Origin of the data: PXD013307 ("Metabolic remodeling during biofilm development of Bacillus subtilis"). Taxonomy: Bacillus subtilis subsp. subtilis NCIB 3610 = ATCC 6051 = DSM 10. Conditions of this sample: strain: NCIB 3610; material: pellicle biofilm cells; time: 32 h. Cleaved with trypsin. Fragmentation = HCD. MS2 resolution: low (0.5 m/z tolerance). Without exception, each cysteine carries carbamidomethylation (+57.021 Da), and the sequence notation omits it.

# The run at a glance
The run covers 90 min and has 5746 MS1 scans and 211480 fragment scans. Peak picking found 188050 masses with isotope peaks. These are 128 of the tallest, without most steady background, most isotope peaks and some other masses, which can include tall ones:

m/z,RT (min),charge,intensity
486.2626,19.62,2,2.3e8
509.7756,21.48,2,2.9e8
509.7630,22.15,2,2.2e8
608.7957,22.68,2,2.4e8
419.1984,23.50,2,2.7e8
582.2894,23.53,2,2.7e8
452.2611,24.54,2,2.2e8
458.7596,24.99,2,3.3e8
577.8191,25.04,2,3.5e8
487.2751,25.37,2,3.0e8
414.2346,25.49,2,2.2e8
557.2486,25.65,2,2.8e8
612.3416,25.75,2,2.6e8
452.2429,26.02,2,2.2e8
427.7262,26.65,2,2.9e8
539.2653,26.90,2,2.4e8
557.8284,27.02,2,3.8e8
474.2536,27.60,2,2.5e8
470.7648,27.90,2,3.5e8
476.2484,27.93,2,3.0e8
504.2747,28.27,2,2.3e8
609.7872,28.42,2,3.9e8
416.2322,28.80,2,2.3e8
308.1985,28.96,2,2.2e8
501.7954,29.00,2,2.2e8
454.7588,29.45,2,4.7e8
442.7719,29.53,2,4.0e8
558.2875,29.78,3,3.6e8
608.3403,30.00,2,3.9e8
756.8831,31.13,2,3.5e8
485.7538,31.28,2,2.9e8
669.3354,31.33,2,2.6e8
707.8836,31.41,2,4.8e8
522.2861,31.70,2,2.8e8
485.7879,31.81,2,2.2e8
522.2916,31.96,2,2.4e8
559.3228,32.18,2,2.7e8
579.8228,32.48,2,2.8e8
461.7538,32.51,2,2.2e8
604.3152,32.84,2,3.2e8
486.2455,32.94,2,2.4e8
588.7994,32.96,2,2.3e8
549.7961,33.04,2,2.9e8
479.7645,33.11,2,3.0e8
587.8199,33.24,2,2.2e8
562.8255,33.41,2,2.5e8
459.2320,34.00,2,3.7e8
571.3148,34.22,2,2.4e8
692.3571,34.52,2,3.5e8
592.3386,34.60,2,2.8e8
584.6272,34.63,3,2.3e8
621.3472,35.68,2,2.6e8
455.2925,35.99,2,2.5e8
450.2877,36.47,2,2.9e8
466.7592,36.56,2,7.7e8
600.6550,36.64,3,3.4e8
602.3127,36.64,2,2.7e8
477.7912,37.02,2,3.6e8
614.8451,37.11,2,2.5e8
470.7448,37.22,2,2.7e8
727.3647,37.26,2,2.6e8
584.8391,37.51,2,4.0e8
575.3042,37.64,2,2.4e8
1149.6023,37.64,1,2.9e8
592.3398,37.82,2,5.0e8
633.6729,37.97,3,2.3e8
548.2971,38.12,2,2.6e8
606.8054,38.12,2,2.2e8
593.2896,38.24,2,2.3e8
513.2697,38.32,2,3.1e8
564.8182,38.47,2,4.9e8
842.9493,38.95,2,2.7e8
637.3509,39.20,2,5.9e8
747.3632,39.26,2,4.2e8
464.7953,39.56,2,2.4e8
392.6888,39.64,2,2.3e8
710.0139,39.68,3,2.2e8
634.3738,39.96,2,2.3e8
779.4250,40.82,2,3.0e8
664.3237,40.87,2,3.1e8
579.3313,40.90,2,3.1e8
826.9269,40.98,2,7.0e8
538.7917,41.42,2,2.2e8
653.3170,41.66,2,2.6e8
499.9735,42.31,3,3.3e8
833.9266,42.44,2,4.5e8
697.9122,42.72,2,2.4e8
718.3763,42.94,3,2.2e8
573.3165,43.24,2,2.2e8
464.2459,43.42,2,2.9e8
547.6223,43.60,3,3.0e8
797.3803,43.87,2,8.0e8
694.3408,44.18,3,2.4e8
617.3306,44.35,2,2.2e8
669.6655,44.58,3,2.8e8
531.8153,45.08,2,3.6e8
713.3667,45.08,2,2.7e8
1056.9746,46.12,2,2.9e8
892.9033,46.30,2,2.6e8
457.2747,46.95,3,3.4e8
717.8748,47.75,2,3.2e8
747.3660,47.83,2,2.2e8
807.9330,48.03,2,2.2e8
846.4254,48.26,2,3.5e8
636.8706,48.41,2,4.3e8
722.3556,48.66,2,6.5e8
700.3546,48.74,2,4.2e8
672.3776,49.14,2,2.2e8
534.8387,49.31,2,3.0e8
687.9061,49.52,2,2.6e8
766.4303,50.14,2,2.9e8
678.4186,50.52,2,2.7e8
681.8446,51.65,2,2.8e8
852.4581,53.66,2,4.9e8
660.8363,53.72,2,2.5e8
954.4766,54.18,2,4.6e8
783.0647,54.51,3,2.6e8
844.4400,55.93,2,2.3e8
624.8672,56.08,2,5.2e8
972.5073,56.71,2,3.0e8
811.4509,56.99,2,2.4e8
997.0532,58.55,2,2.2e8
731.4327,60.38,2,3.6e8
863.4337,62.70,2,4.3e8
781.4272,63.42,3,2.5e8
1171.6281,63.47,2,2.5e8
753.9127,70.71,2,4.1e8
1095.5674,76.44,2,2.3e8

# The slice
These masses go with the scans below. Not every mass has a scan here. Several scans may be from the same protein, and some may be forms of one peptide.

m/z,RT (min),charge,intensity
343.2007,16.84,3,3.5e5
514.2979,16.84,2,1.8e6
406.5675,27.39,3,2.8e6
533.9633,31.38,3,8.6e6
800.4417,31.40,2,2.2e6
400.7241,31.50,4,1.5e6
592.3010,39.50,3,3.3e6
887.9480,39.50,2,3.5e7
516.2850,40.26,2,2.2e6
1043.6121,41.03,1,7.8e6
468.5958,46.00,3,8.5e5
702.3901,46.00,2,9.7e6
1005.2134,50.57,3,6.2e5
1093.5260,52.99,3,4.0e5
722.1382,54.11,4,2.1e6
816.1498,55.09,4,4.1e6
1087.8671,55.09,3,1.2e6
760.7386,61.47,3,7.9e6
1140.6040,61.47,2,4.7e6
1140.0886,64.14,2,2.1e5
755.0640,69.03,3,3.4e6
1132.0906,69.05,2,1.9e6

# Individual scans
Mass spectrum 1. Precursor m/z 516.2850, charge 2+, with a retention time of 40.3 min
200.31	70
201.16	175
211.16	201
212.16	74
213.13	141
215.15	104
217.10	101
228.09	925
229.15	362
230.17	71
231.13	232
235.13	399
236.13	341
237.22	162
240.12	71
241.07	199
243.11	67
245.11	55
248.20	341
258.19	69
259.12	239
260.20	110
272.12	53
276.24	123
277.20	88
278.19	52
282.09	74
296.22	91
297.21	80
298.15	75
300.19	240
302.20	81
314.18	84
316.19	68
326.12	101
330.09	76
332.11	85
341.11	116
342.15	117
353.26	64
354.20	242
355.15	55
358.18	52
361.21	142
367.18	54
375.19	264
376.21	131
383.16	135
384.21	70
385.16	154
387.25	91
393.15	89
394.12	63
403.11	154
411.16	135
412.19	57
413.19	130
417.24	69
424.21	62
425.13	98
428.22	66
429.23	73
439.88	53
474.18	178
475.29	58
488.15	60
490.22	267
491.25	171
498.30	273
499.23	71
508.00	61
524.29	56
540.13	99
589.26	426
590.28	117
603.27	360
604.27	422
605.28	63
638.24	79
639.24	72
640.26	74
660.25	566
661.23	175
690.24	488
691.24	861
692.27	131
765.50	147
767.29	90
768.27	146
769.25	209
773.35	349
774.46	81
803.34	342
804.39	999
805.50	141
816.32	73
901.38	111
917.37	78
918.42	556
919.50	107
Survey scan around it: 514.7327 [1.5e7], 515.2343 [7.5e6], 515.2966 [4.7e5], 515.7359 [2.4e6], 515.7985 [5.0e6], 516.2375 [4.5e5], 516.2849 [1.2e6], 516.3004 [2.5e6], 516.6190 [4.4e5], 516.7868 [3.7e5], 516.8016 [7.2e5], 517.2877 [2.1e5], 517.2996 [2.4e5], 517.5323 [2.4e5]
Candidate sequences:
* EELADLITK: 0.99
Protein: Succinate-semialdehyde dehydrogenase [NADP(+)] (gabD, P94428)
What each peak is: 660.25 y6 | 589.26 y5 | 773.35 y7 | 248.20 y2 | 354.20 b3-H2O | 259.12 b2 | 231.13 a2 or y2-NH3 | 241.07 b2-H2O | 474.18 y4 | 661.23 y6 iso1 | 361.21 y3 | 590.28 y5 iso1 | 540.13 b5-H2O | 425.13 b4-H2O | 387.25 y7++ | 774.46 y7 iso1 | 475.29 y4 iso1 | 355.15 b3-H2O iso1

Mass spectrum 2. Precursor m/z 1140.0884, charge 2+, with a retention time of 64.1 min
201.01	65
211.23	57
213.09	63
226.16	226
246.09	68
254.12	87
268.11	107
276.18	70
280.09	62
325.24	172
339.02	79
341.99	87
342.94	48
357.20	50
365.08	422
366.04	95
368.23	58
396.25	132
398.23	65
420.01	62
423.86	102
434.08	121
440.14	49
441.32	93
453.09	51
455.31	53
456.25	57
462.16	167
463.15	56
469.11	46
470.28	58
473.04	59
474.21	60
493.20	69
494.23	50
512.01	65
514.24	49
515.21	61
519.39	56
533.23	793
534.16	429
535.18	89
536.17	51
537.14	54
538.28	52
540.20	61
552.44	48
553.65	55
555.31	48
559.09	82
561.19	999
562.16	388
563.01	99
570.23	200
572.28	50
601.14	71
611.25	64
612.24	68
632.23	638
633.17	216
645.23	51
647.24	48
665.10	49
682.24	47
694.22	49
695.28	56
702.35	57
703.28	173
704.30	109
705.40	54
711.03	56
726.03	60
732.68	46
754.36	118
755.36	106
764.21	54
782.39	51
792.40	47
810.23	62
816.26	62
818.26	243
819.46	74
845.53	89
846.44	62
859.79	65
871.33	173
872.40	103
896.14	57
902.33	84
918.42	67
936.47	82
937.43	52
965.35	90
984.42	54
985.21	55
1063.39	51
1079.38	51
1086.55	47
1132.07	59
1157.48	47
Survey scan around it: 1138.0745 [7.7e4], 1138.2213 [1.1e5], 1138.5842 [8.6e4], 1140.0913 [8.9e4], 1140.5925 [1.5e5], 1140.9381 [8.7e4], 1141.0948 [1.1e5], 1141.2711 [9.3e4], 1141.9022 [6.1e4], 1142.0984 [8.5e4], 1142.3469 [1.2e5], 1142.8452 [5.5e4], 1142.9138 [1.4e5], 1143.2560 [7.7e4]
Candidate sequences:
* (-17.03)-QPVGPVAAITPWNFPNAM(+15.99)ITR: 0.99
Protein: Succinate-semialdehyde dehydrogenase [NADP(+)] (gabD, P94428)
What each peak is: 561.19 b6 | 533.23 a6 | 632.23 b7 | 365.08 b4 | 562.16 b6 iso1 | 818.26 y7 | 633.17 b7 iso1 | 703.28 b8 | 462.16 b5 | 434.08 a5 | 366.04 b4 iso1 | 965.35 y8 | 819.46 y7 iso1 | 276.18 y2 | 280.09 a3 | 463.15 b5 iso1 | 536.17 y4 | 1079.38 y9

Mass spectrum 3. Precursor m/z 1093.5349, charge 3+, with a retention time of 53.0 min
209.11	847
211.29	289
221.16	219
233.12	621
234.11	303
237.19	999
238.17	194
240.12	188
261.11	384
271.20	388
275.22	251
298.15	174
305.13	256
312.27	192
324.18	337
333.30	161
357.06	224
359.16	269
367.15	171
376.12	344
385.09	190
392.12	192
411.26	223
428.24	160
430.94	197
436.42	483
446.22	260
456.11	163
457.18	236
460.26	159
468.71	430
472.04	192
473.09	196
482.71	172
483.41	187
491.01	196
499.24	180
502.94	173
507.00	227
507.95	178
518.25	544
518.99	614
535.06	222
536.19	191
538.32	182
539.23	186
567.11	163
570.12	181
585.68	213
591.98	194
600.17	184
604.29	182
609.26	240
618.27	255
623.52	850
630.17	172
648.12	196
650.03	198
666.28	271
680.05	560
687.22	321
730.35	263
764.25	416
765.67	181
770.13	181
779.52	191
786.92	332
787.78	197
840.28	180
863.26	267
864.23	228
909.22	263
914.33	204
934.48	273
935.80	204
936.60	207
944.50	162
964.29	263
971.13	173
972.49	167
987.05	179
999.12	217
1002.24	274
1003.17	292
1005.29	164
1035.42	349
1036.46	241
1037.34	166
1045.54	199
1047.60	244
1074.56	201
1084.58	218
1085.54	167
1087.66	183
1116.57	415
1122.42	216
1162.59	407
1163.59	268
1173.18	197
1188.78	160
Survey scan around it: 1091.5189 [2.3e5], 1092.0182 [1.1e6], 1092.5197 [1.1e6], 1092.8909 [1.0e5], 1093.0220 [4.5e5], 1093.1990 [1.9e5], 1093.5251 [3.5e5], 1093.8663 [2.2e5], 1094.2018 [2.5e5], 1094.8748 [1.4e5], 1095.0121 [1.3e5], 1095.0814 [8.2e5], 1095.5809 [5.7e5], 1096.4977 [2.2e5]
Candidate sequences:
* HVSM(+15.99)ELGGHAPLIVDEDADIDLAVEQAMASK picked at isotope +1: 0.99
Protein: Succinate-semialdehyde dehydrogenase [NADP(+)] (gabD, P94428)
What each peak is: 237.19 b2 | 623.52 b12++ | 209.11 a2 | 680.05 b13++ | 518.25 b10++ | 436.42 y4 | 764.25 y7 | 1162.59 y11 | 1035.42 b10 | 324.18 b3 | 786.92 b15++ | 1002.24 b19++ | 934.48 y9 | 1163.59 y11 iso1 | 909.22 b17++ | 305.13 y3 | 618.27 y6-NH3 | 1047.60 y10 | 1036.46 b10 iso1 | 600.17 b5 | 482.71 b9++ | 944.50 b18++

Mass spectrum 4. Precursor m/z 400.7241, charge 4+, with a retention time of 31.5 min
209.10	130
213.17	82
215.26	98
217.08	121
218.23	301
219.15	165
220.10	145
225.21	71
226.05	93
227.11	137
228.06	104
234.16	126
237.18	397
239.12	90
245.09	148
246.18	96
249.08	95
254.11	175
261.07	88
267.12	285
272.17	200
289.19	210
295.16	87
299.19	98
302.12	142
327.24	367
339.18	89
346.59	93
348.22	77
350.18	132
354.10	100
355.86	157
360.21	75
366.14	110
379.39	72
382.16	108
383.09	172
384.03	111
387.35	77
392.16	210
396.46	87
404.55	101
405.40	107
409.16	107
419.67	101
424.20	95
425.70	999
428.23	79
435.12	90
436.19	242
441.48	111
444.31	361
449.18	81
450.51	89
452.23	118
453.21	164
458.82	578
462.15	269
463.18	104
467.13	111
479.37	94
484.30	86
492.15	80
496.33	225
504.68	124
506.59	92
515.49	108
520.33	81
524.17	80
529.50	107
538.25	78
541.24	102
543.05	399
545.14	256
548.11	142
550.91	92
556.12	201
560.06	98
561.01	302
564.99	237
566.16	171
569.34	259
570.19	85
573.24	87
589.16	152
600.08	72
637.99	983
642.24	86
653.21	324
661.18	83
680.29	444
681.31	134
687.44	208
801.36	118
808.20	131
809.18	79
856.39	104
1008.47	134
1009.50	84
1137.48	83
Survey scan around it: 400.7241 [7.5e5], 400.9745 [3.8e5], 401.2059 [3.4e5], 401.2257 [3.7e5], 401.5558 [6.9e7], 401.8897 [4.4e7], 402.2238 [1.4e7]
Candidate sequences:
* LIVHESIKDEFAAK: 0.99
Protein: Succinate-semialdehyde dehydrogenase [NADP(+)] (gabD, P94428)
What each peak is: 425.70 y11+++ | 637.99 y11++ | 458.82 y12+++ | 680.29 y6 | 218.23 y2 | 569.34 y10++ | 436.19 y4 | 289.19 y3 | 687.44 y12++ | 272.17 y3-NH3 | 227.11 b2 | 1008.47 y9 | 681.31 y6 iso1 | 209.10 b2-H2O | 504.68 y9++ | 1009.50 y9 iso1 | 1137.48 y10

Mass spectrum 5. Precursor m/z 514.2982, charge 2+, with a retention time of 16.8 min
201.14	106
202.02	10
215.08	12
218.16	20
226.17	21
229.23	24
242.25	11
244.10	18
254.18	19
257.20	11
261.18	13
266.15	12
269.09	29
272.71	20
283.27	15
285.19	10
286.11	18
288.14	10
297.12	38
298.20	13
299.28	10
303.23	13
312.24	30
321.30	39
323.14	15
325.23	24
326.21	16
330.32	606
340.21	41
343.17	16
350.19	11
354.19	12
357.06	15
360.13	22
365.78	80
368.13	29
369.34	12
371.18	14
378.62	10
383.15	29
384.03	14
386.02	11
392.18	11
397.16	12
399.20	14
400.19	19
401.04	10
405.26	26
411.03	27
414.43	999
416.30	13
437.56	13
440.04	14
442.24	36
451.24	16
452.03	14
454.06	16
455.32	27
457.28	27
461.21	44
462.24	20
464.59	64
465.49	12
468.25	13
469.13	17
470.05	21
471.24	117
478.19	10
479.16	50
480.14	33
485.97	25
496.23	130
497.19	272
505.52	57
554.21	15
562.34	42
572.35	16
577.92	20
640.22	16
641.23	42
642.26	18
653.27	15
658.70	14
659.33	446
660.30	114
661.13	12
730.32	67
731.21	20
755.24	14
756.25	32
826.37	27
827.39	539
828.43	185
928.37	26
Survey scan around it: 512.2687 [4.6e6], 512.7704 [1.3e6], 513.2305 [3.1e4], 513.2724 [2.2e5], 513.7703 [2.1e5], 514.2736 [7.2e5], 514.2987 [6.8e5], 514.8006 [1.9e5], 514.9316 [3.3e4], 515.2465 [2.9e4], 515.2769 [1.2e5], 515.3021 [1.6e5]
Candidate sequences:
* TVPAPTTGKR: 0.99
Protein: Succinate-semialdehyde dehydrogenase [NADP(+)] (gabD, P94428)
What each peak is: 414.43 y8++ | 330.32 y6++ | 827.39 y8 | 659.33 y6 | 828.43 y8 iso1 | 660.30 y6 iso1 | 201.14 b2 | 365.78 y7++ | 730.32 y7 | 461.21 y4 | 562.34 y5 | 641.23 y6-H2O | 360.13 y3 | 731.21 y7 iso1

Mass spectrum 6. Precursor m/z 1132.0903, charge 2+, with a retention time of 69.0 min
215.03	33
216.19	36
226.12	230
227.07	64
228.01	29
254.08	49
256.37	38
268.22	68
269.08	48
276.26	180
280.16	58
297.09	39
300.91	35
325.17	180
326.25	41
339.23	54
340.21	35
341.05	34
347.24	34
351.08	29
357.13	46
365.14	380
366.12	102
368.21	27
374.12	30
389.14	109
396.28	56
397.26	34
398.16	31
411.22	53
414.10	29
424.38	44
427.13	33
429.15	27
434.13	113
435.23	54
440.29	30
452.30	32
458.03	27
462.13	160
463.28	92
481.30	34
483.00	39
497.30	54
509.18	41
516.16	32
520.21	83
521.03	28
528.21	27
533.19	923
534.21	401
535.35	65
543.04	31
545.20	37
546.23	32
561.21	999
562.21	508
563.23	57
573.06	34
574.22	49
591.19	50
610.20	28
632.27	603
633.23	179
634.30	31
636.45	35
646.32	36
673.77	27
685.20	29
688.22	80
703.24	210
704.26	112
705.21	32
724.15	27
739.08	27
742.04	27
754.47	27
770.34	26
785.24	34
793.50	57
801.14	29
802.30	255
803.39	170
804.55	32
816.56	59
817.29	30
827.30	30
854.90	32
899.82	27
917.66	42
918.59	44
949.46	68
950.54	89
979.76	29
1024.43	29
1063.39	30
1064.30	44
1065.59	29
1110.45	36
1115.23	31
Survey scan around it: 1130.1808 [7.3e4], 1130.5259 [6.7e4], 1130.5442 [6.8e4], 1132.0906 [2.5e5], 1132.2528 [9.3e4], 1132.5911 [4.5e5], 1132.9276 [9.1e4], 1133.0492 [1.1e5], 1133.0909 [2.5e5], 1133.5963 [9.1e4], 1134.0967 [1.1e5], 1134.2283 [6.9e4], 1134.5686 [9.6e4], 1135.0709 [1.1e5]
Relative to scan 2, this peptide measures about 16.00 Da lighter. Shared peaks include that scan's b4, b5, b6, b7, b8 and y2. Shifted by that mass: scan 2's y4 to 520.21, y7 to 802.30, y8 to 949.46, y9 to 1063.39.
Candidate sequences:
* (-17.03)-QPVGPVAAITPWNFPNAMITR: 0.99
Protein: Succinate-semialdehyde dehydrogenase [NADP(+)] (gabD, P94428)
What each peak is: 561.21 b6 | 533.19 a6 | 632.27 b7 | 365.14 b4 | 802.30 y7 | 703.24 b8 | 276.26 y2 | 633.23 b7 iso1 | 803.39 y7 iso1 | 462.13 b5 | 434.13 a5 | 704.26 b8 iso1 | 389.14 y3 | 366.12 b4 iso1 | 520.21 y4 | 688.22 y6-NH3 | 949.46 y8 | 280.16 a3 | 591.19 y5 | 574.22 y5-NH3 | 1063.39 y9 | 685.20 b8-H2O | 521.03 y4 iso1

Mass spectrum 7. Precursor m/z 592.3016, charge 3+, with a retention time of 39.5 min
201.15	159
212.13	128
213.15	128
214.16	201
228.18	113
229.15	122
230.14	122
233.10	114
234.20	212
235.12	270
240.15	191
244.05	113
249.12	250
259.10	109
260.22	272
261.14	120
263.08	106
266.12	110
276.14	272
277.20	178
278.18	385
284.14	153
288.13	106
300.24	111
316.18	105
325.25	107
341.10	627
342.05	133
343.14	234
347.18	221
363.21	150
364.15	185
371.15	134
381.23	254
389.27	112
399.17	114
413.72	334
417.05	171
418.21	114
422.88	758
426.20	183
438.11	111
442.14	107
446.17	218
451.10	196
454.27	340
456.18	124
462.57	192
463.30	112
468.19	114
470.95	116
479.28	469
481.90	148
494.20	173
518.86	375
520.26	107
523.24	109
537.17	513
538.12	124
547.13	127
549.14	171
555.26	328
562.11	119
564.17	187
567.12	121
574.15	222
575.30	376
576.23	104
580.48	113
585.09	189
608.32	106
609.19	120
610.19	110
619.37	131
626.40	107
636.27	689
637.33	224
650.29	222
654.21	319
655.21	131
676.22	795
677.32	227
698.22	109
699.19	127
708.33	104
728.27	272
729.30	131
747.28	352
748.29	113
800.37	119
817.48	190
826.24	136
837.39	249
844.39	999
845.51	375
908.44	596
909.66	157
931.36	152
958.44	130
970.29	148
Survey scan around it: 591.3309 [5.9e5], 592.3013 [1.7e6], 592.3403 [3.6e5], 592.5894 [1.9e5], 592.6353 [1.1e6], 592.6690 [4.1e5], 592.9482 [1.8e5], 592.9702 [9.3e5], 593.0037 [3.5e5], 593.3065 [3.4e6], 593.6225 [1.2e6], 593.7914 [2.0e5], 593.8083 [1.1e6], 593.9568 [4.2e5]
Candidate sequences:
* PDQLTVYNPATGEEIK: 0.99
Protein: Succinate-semialdehyde dehydrogenase [NADP(+)] (gabD, P94428)
What each peak is: 844.39 y8 | 676.22 y6 | 422.88 y8++ | 636.27 b6-H2O | 341.10 b3 | 537.17 b5-H2O | 575.30 y5 | 845.51 y8 iso1 | 747.28 y7 | 454.27 b4 | 555.26 b5 | 654.21 b6 | 260.22 y2 | 677.32 y6 iso1 | 637.33 b6-H2O iso1 | 817.48 b7 | 931.36 b8 | 655.21 b6 iso1 | 958.44 y9 | 213.15 b2 | 538.12 b5-H2O iso1 | 748.29 y7 iso1 | 389.27 y3 | 576.23 y5 iso1

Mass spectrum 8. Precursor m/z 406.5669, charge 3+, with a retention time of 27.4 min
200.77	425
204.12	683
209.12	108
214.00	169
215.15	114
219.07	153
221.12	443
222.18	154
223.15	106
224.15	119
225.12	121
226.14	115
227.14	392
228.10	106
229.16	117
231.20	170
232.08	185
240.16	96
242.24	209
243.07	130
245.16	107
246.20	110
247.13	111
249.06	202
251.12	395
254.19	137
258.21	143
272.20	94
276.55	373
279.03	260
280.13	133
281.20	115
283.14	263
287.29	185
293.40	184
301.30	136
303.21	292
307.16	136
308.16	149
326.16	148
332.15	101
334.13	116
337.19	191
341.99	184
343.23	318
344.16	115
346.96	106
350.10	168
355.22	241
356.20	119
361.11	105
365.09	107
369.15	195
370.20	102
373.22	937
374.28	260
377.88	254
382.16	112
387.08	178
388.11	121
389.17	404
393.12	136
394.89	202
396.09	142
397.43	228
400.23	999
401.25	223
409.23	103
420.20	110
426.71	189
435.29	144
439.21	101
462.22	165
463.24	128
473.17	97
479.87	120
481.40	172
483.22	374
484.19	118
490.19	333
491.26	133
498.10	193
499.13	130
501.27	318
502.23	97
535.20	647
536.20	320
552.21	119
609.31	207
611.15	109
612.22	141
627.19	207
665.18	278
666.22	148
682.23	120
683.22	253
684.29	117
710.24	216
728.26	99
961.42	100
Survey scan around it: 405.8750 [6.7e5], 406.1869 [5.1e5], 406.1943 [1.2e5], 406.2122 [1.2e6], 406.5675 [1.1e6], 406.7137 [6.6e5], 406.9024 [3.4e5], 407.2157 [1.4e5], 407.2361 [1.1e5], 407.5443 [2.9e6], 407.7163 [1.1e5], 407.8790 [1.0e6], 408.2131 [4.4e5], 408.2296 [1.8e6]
Candidate sequences:
* KITFTGS(-18.01)TPVGK: 0.60
* KITFT(-18.01)GSTPVGK: 0.20
* KITFTGST(-18.01)PVGK: 0.05
Protein: Succinate-semialdehyde dehydrogenase [NADP(+)] (gabD, P94428)
What each peak is (best match): 400.23 y4 | 204.12 y2 | 200.77 y4++ | 251.12 y5++ | 490.19 b4 | 343.23 b3 | 501.27 y5 | 303.21 y3 | 401.25 y4 iso1 | 242.24 b2 | 326.16 b3-NH3 | 491.26 b4 iso1 | 225.12 b2-NH3 | 224.15 b2-H2O | 502.23 y5 iso1

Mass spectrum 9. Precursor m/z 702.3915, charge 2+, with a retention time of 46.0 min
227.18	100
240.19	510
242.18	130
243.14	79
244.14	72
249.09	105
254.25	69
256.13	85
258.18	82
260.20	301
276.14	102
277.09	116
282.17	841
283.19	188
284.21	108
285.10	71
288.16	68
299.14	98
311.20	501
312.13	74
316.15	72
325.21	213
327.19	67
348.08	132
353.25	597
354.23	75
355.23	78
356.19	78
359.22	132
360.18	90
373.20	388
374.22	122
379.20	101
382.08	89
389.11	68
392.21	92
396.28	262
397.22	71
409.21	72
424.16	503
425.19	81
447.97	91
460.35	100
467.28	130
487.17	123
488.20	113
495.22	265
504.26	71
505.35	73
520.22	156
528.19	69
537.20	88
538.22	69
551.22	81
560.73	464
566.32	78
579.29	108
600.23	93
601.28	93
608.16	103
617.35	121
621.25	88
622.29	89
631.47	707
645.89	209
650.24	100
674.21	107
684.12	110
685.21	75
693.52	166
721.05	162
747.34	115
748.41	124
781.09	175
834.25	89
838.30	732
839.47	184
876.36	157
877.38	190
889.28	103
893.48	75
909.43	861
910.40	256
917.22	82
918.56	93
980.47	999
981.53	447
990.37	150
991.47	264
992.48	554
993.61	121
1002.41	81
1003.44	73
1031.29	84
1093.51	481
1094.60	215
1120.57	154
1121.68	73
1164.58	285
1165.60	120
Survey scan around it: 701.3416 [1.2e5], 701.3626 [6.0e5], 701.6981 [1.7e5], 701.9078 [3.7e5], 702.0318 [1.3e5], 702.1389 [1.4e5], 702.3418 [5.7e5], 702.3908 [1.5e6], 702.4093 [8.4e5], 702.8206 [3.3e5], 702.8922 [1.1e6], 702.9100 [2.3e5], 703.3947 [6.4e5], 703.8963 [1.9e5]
Candidate sequences:
* AAPALAAGCTFIIK: 0.99
Protein: Succinate-semialdehyde dehydrogenase [NADP(+)] (gabD, P94428)
What each peak is: 980.47 y9 | 909.43 y8 | 838.30 y7 | 631.47 y12++ | 240.19 b3 | 424.16 b5 | 311.20 b4 | 1093.51 y10 | 981.53 y9 iso1 | 373.20 y3 | 260.20 y2 | 1164.58 y11 | 495.22 b6 | 396.28 a5 | 910.40 y8 iso1 | 1094.60 y10 iso1 | 839.47 y7 iso1 | 693.52 prec-H2O++ | 520.22 y4 | 467.28 a6 | 374.22 y3 iso1 | 1165.60 y11 iso1 | 621.25 y5 | 425.19 b5 iso1 | 356.19 y3-NH3 | 355.23 y3-H2O | 566.32 b7

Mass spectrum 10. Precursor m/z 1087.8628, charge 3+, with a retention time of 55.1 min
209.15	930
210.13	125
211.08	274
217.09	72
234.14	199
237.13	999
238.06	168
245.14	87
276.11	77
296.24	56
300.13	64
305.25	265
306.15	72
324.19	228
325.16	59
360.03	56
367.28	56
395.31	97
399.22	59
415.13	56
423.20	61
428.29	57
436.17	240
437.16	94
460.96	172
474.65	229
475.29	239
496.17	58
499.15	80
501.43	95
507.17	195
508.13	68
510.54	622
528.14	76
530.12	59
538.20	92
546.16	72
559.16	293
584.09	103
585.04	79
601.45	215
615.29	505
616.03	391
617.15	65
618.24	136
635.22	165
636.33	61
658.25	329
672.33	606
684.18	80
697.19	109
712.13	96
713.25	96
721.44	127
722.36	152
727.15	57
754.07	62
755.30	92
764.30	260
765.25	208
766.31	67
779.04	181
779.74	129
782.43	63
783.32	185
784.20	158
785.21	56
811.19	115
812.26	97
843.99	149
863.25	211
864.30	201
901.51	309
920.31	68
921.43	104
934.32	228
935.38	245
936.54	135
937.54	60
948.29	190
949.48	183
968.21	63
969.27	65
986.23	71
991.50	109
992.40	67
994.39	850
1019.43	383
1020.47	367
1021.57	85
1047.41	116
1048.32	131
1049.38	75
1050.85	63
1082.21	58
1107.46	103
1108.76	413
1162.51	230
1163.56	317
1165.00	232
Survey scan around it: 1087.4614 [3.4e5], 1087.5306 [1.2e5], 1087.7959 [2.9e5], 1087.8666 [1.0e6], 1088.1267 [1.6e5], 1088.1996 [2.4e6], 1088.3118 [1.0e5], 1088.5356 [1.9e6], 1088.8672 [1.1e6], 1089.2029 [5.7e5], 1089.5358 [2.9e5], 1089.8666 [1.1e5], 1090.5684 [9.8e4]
Candidate sequences:
* HVSMELGGHAPLIVDEDADIDLAVEQAMASK: 0.99
Protein: Succinate-semialdehyde dehydrogenase [NADP(+)] (gabD, P94428)
What each peak is: 237.13 b2 | 209.15 a2 | 994.39 b19++ | 510.54 b10++ | 672.33 b13++ | 615.29 b12++ | 1019.43 b10 | 305.25 y3 | 764.30 y7 | 436.17 y4 | 1165.00 b22++ | 1162.51 y11 | 474.65 b9++ | 324.19 b3 | 934.32 y9 | 863.25 y8 | 234.14 y2 | 507.17 y5 | 783.32 a8 | 779.04 b15++ | 635.22 y6 | 618.24 y6-NH3 | 721.44 b14++ | 1047.41 y10 | 217.09 y2-NH3 | 508.13 y5 iso1 | 636.33 y6 iso1

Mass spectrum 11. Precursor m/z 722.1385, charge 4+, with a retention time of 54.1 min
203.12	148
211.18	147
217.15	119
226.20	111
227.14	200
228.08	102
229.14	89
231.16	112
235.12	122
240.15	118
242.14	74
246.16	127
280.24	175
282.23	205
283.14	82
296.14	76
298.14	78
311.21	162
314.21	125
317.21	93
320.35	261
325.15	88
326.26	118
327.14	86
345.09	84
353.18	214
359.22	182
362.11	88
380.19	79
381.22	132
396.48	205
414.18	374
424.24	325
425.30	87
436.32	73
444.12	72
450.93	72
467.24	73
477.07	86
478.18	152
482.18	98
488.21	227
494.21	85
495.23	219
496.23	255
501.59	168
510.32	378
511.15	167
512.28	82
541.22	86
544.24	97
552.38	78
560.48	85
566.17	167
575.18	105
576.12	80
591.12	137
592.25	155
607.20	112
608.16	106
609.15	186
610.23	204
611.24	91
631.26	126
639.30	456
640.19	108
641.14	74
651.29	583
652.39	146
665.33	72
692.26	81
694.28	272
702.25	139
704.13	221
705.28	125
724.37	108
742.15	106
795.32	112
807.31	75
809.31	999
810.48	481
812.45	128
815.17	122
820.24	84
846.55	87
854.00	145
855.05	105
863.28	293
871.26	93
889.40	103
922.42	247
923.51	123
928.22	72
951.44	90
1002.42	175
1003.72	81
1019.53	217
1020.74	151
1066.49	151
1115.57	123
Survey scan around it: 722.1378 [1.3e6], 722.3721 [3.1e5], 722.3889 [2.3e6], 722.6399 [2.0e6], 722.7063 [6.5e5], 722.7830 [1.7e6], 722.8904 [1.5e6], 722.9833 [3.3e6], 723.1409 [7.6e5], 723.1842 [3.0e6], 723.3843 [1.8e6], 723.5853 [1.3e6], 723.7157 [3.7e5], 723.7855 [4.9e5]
Relative to scan 9, this peptide measures about 1481.76 Da heavier. The peaks in common include scan 9's b3, b4, b5 and b6.
Candidate sequences:
* AAPALAAGCTFIIKPAPDTPLSAYELAR: 0.99
Protein: Succinate-semialdehyde dehydrogenase [NADP(+)] (gabD, P94428)
What each peak is: 809.31 y7 | 651.29 y5 | 810.48 y7 iso1 | 510.32 y9++ | 424.24 b5 | 922.42 y8 | 488.21 y4 | 495.23 b6 | 1019.53 y9 | 359.22 y3 | 311.21 b4 | 652.39 y5 iso1 | 246.16 y2 | 923.51 y8 iso1 | 815.17 y15++ | 240.15 b3 | 425.30 b5 iso1 | 467.24 a6 | 928.22 y17++

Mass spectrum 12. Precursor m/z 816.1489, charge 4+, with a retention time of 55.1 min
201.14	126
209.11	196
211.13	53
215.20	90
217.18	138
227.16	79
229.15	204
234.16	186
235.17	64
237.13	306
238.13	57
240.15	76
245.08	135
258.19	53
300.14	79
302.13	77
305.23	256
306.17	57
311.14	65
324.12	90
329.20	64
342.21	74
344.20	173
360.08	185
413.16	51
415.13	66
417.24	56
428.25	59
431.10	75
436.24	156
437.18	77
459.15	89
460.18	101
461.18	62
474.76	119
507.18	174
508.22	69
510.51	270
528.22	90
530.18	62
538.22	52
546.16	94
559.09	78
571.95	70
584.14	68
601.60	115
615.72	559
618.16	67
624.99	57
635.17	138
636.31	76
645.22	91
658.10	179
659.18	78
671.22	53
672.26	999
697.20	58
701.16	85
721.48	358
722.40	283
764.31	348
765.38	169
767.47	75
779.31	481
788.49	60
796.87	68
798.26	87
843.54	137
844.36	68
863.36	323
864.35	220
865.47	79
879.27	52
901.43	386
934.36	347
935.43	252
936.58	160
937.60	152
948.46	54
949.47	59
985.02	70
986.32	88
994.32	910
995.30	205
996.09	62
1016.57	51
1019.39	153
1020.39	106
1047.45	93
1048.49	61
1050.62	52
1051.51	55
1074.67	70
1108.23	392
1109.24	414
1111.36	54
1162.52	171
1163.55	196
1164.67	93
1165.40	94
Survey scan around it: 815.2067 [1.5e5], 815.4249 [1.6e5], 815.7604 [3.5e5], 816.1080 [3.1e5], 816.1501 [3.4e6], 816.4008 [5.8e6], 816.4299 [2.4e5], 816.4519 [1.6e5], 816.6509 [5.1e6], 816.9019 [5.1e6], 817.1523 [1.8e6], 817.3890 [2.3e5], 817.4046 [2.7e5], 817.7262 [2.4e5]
The same neutral mass as scan 10, at another charge and at about the same time. Recurring here: scan 10's y4, y5, y6, y7, y8, y9, y10 and y11.
Candidate sequences:
* HVSMELGGHAPLIVDEDADIDLAVEQAMASK: 0.99
Protein: Succinate-semialdehyde dehydrogenase [NADP(+)] (gabD, P94428)
What each peak is: 672.26 b13++ | 994.32 b19++ | 615.72 b12++ | 779.31 b15++ | 1108.23 b21++ | 901.43 b17++ | 721.48 b14++ | 764.31 y7 | 934.36 y9 | 863.36 y8 | 237.13 b2 | 305.23 y3 | 935.43 y9 iso1 | 864.35 y8 iso1 | 209.11 a2 | 234.16 y2 | 507.18 y5 | 1162.52 y11 | 765.38 y7 iso1 | 436.24 y4 | 1019.39 b10 | 635.17 y6 | 843.54 b16++ | 474.76 b9++ | 1020.39 b10 iso1 | 1047.45 y10 | 324.12 b3 | 636.31 y6 iso1 | 508.22 y5 iso1 | 584.14 b5 | 1048.49 y10 iso1 | 697.20 b6 | 948.46 b9 | 1050.62 b20++

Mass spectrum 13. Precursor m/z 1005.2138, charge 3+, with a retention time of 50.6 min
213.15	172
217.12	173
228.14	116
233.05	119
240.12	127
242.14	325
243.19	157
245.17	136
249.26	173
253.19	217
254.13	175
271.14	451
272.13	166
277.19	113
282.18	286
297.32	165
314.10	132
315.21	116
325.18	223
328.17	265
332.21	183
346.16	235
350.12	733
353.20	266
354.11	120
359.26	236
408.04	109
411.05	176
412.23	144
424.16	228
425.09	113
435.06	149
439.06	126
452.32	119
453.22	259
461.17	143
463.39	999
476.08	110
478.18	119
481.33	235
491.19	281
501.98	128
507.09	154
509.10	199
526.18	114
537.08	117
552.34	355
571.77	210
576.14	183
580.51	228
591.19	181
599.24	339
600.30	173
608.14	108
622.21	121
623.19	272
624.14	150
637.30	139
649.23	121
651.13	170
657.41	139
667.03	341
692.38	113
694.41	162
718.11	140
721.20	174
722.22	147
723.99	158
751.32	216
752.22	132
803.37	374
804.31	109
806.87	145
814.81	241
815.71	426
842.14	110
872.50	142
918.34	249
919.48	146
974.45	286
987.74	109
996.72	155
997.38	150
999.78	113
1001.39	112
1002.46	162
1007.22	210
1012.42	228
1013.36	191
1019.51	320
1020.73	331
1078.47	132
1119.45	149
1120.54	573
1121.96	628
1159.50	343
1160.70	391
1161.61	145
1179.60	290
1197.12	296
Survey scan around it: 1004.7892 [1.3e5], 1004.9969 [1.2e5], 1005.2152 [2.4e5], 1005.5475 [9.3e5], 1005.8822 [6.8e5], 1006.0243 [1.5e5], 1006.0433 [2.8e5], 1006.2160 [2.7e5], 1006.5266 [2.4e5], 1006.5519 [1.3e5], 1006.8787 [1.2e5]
Compared with scan 11, the neutral mass is about 128.09 Da heavier. Recurring here: that scan's y3, y9 and y15++. Moved by the same mass: scan 11's b5 to 552.34 (b6 here).
Candidate sequences:
* KAAPALAAGCTFIIKPAPDTPLSAYELAR: 0.99
Protein: Succinate-semialdehyde dehydrogenase [NADP(+)] (gabD, P94428)
What each peak is: 350.12 b4-H2O | 1120.54 y10 | 271.14 b3 | 1160.70 y21++ | 552.34 b6 | 1159.50 b12 | 667.03 y12++ | 1019.51 y9 | 814.81 y15++ | 359.26 y3 | 1012.42 b11 | 751.32 b9 or y14++ | 1002.46 y9-NH3 | 694.41 b8 | 228.14 y2-H2O

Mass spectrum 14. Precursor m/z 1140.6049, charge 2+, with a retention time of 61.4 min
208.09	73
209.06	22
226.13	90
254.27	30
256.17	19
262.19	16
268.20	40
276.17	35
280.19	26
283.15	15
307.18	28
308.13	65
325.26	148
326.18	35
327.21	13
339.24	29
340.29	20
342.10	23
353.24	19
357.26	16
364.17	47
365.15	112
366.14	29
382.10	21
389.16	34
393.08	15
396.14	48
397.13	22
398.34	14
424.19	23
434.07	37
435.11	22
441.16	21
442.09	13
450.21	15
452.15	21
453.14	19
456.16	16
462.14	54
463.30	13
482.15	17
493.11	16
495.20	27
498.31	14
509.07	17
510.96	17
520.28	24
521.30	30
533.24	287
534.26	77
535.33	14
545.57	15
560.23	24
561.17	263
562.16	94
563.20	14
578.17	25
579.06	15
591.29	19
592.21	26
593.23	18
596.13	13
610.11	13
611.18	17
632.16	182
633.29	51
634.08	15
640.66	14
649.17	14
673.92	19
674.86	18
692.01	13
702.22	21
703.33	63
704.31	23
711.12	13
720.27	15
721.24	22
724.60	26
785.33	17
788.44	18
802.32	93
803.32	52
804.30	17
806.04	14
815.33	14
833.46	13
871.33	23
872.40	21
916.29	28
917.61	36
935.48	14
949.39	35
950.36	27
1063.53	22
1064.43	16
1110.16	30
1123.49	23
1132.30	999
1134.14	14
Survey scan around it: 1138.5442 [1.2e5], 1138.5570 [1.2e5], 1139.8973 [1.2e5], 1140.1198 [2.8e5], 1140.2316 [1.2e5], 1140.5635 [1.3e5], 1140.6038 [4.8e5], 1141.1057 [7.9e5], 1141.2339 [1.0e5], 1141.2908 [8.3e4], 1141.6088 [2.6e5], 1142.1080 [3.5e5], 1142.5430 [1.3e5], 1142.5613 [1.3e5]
Relative to scan 6, this peptide measures about 17.03 Da heavier. Shared peaks include that scan's y2, y3, y4, y7, y8 and y9. Moved by the same mass: that scan's b4 to 382.10, b6 to 578.17.
Candidate sequences:
* QPVGPVAAITPWNFPNAMITR: 0.99
Protein: Succinate-semialdehyde dehydrogenase [NADP(+)] (gabD, P94428)
What each peak is: 561.17 b6-NH3 | 632.16 b7-NH3 | 325.26 b3 | 365.15 b4-NH3 | 562.16 b6-NH3 iso1 | 802.32 y7 | 226.13 b2 | 208.09 b2-H2O | 308.13 b3-NH3 | 703.33 b8-NH3 | 462.14 b5-NH3 | 803.32 y7 iso1 | 633.29 b7-NH3 iso1 | 364.17 b4-H2O | 917.61 b10-NH3 | 949.39 y8 | 276.17 y2 | 389.16 y3 | 366.14 b4-NH3 iso1 | 307.18 b3-H2O | 950.36 y8 iso1 | 578.17 b6 | 560.23 b6-H2O | 520.28 y4 | 704.31 b8-NH3 iso1 | 1063.53 y9 | 702.22 b8-H2O | 382.10 b4 | 1064.43 y9 iso1 | 463.30 b5-NH3 iso1

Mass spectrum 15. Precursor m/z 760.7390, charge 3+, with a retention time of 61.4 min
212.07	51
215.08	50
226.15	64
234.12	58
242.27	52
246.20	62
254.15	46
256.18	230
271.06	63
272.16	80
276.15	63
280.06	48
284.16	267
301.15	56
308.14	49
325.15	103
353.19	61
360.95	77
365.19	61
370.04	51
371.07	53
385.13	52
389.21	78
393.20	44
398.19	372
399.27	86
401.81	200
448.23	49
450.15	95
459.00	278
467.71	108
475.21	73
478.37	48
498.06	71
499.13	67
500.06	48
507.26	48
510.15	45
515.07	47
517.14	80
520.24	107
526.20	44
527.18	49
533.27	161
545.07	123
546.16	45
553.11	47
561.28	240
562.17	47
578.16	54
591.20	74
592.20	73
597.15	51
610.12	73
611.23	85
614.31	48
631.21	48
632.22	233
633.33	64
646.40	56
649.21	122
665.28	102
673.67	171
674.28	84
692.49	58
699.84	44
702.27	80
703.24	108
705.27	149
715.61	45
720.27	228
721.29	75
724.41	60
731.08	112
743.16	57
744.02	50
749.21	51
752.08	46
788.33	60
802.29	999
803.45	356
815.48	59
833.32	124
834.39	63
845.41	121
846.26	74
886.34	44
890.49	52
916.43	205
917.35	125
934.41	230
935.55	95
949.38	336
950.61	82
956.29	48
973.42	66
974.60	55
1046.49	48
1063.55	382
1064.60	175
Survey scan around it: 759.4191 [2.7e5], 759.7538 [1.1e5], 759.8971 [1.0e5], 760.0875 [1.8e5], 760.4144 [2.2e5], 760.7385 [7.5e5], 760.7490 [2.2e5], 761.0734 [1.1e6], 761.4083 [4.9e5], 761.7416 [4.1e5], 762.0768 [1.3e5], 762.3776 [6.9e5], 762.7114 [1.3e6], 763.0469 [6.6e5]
The same neutral mass as scan 14, in a different charge state and at about the same time. Shared peaks include scan 14's b3, b6, y2, y3, y4, y7, y8 and y9.
Candidate sequences:
* QPVGPVAAITPWNFPNAMITR: 0.99
Protein: Succinate-semialdehyde dehydrogenase [NADP(+)] (gabD, P94428)
What each peak is: 802.29 y7 | 1063.55 y9 | 803.45 y7 iso1 | 949.38 y8 | 561.28 b6-NH3 | 632.22 b7-NH3 | 934.41 b10 | 720.27 b8 | 916.43 b10-H2O | 401.81 y7++ | 1064.60 y9 iso1 | 673.67 y11++ | 705.27 y6 | 917.35 b10-H2O iso1 | 833.32 b9 | 649.21 b7 | 845.41 b16++ | 467.71 b10++ | 703.24 b8-NH3 | 520.24 y4 | 325.15 b3 | 935.55 b10 iso1 | 702.27 b8-H2O | 389.21 y3 | 721.29 b8 iso1 | 591.20 y5 | 633.33 b7-NH3 iso1 | 834.39 b9 iso1 | 276.15 y2 | 578.16 b6 | 631.21 b7-H2O | 562.17 b6-NH3 iso1

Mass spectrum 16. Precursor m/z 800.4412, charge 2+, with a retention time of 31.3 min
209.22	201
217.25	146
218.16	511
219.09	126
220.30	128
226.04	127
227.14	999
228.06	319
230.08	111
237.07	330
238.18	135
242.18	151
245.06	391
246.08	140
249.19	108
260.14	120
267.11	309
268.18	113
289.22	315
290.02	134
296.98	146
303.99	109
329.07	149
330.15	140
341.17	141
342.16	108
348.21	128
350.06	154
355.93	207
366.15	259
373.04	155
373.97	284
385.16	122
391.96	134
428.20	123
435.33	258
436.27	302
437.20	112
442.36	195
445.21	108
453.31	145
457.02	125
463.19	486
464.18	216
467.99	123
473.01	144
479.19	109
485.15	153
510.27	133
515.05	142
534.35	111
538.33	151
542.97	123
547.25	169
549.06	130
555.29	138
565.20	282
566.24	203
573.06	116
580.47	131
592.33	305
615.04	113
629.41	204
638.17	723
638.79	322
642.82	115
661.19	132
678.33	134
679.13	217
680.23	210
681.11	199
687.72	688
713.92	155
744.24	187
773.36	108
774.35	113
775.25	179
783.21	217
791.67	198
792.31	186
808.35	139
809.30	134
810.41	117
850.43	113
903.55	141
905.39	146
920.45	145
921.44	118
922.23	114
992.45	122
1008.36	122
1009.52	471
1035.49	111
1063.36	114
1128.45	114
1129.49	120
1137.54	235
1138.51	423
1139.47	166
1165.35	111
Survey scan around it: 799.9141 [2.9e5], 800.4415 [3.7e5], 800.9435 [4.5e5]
Same neutral mass as scan 4, at another charge and at about the same time. Recurring here: scan 4's b2, y2, y3, y4, y9, y10, y11++ and y12++.
Candidate sequences:
* LIVHESIKDEFAAK: 0.99
Protein: Succinate-semialdehyde dehydrogenase [NADP(+)] (gabD, P94428)
What each peak is: 227.14 b2 | 638.17 y11++ | 687.72 y12++ | 218.16 y2 | 463.19 b4 | 289.22 y3 | 592.33 b5 | 436.27 y4 | 565.20 y5 | 435.33 a4 | 1137.54 y10 | 209.22 b2-H2O | 791.67 prec-H2O++ | 920.45 b8 | 903.55 b8-NH3 or y8-H2O | 808.35 y7 | 1008.36 y9 | 774.35 b7-H2O | 437.20 y4 iso1 | 1035.49 b9 | 445.21 b4-H2O

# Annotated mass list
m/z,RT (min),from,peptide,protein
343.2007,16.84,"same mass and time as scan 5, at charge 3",TVPAPTTGKR,gabD
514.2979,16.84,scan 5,TVPAPTTGKR,gabD
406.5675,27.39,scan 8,KITFTGS(-18.01)TPVGK (site uncertain),gabD
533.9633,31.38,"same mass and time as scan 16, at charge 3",LIVHESIKDEFAAK,gabD
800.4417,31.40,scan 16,LIVHESIKDEFAAK,gabD
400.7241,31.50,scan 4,LIVHESIKDEFAAK,gabD
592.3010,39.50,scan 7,PDQLTVYNPATGEEIK,gabD
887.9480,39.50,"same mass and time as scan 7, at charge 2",PDQLTVYNPATGEEIK,gabD
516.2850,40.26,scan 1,EELADLITK,gabD
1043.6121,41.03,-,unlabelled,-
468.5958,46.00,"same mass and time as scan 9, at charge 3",AAPALAAGCTFIIK,gabD
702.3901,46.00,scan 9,AAPALAAGCTFIIK,gabD
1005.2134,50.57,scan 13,KAAPALAAGCTFIIKPAPDTPLSAYELAR,gabD
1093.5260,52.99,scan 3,HVSM(+15.99)ELGGHAPLIVDEDADIDLAVEQAMASK picked at isotope +1,gabD
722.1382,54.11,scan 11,AAPALAAGCTFIIKPAPDTPLSAYELAR,gabD
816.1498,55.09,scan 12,HVSMELGGHAPLIVDEDADIDLAVEQAMASK,gabD
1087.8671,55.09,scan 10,HVSMELGGHAPLIVDEDADIDLAVEQAMASK,gabD
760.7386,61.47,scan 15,QPVGPVAAITPWNFPNAMITR,gabD
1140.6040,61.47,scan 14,QPVGPVAAITPWNFPNAMITR,gabD
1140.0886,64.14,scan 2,(-17.03)-QPVGPVAAITPWNFPNAM(+15.99)ITR,gabD
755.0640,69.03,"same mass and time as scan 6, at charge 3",(-17.03)-QPVGPVAAITPWNFPNAMITR,gabD
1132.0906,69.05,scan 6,(-17.03)-QPVGPVAAITPWNFPNAMITR,gabD

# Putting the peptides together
- Scans 1, 2, 3, 4, 5, 6, 7, 8, 9, 10, 11, 12, 13, 14, 15 and 16: 10 peptides of Succinate-semialdehyde dehydrogenase [NADP(+)] (gabD, P94428). These scans cover residues 2-17, 65-73, 107-116, 122-171, 205-216, 228-258 and 272-285 of its 462 residues.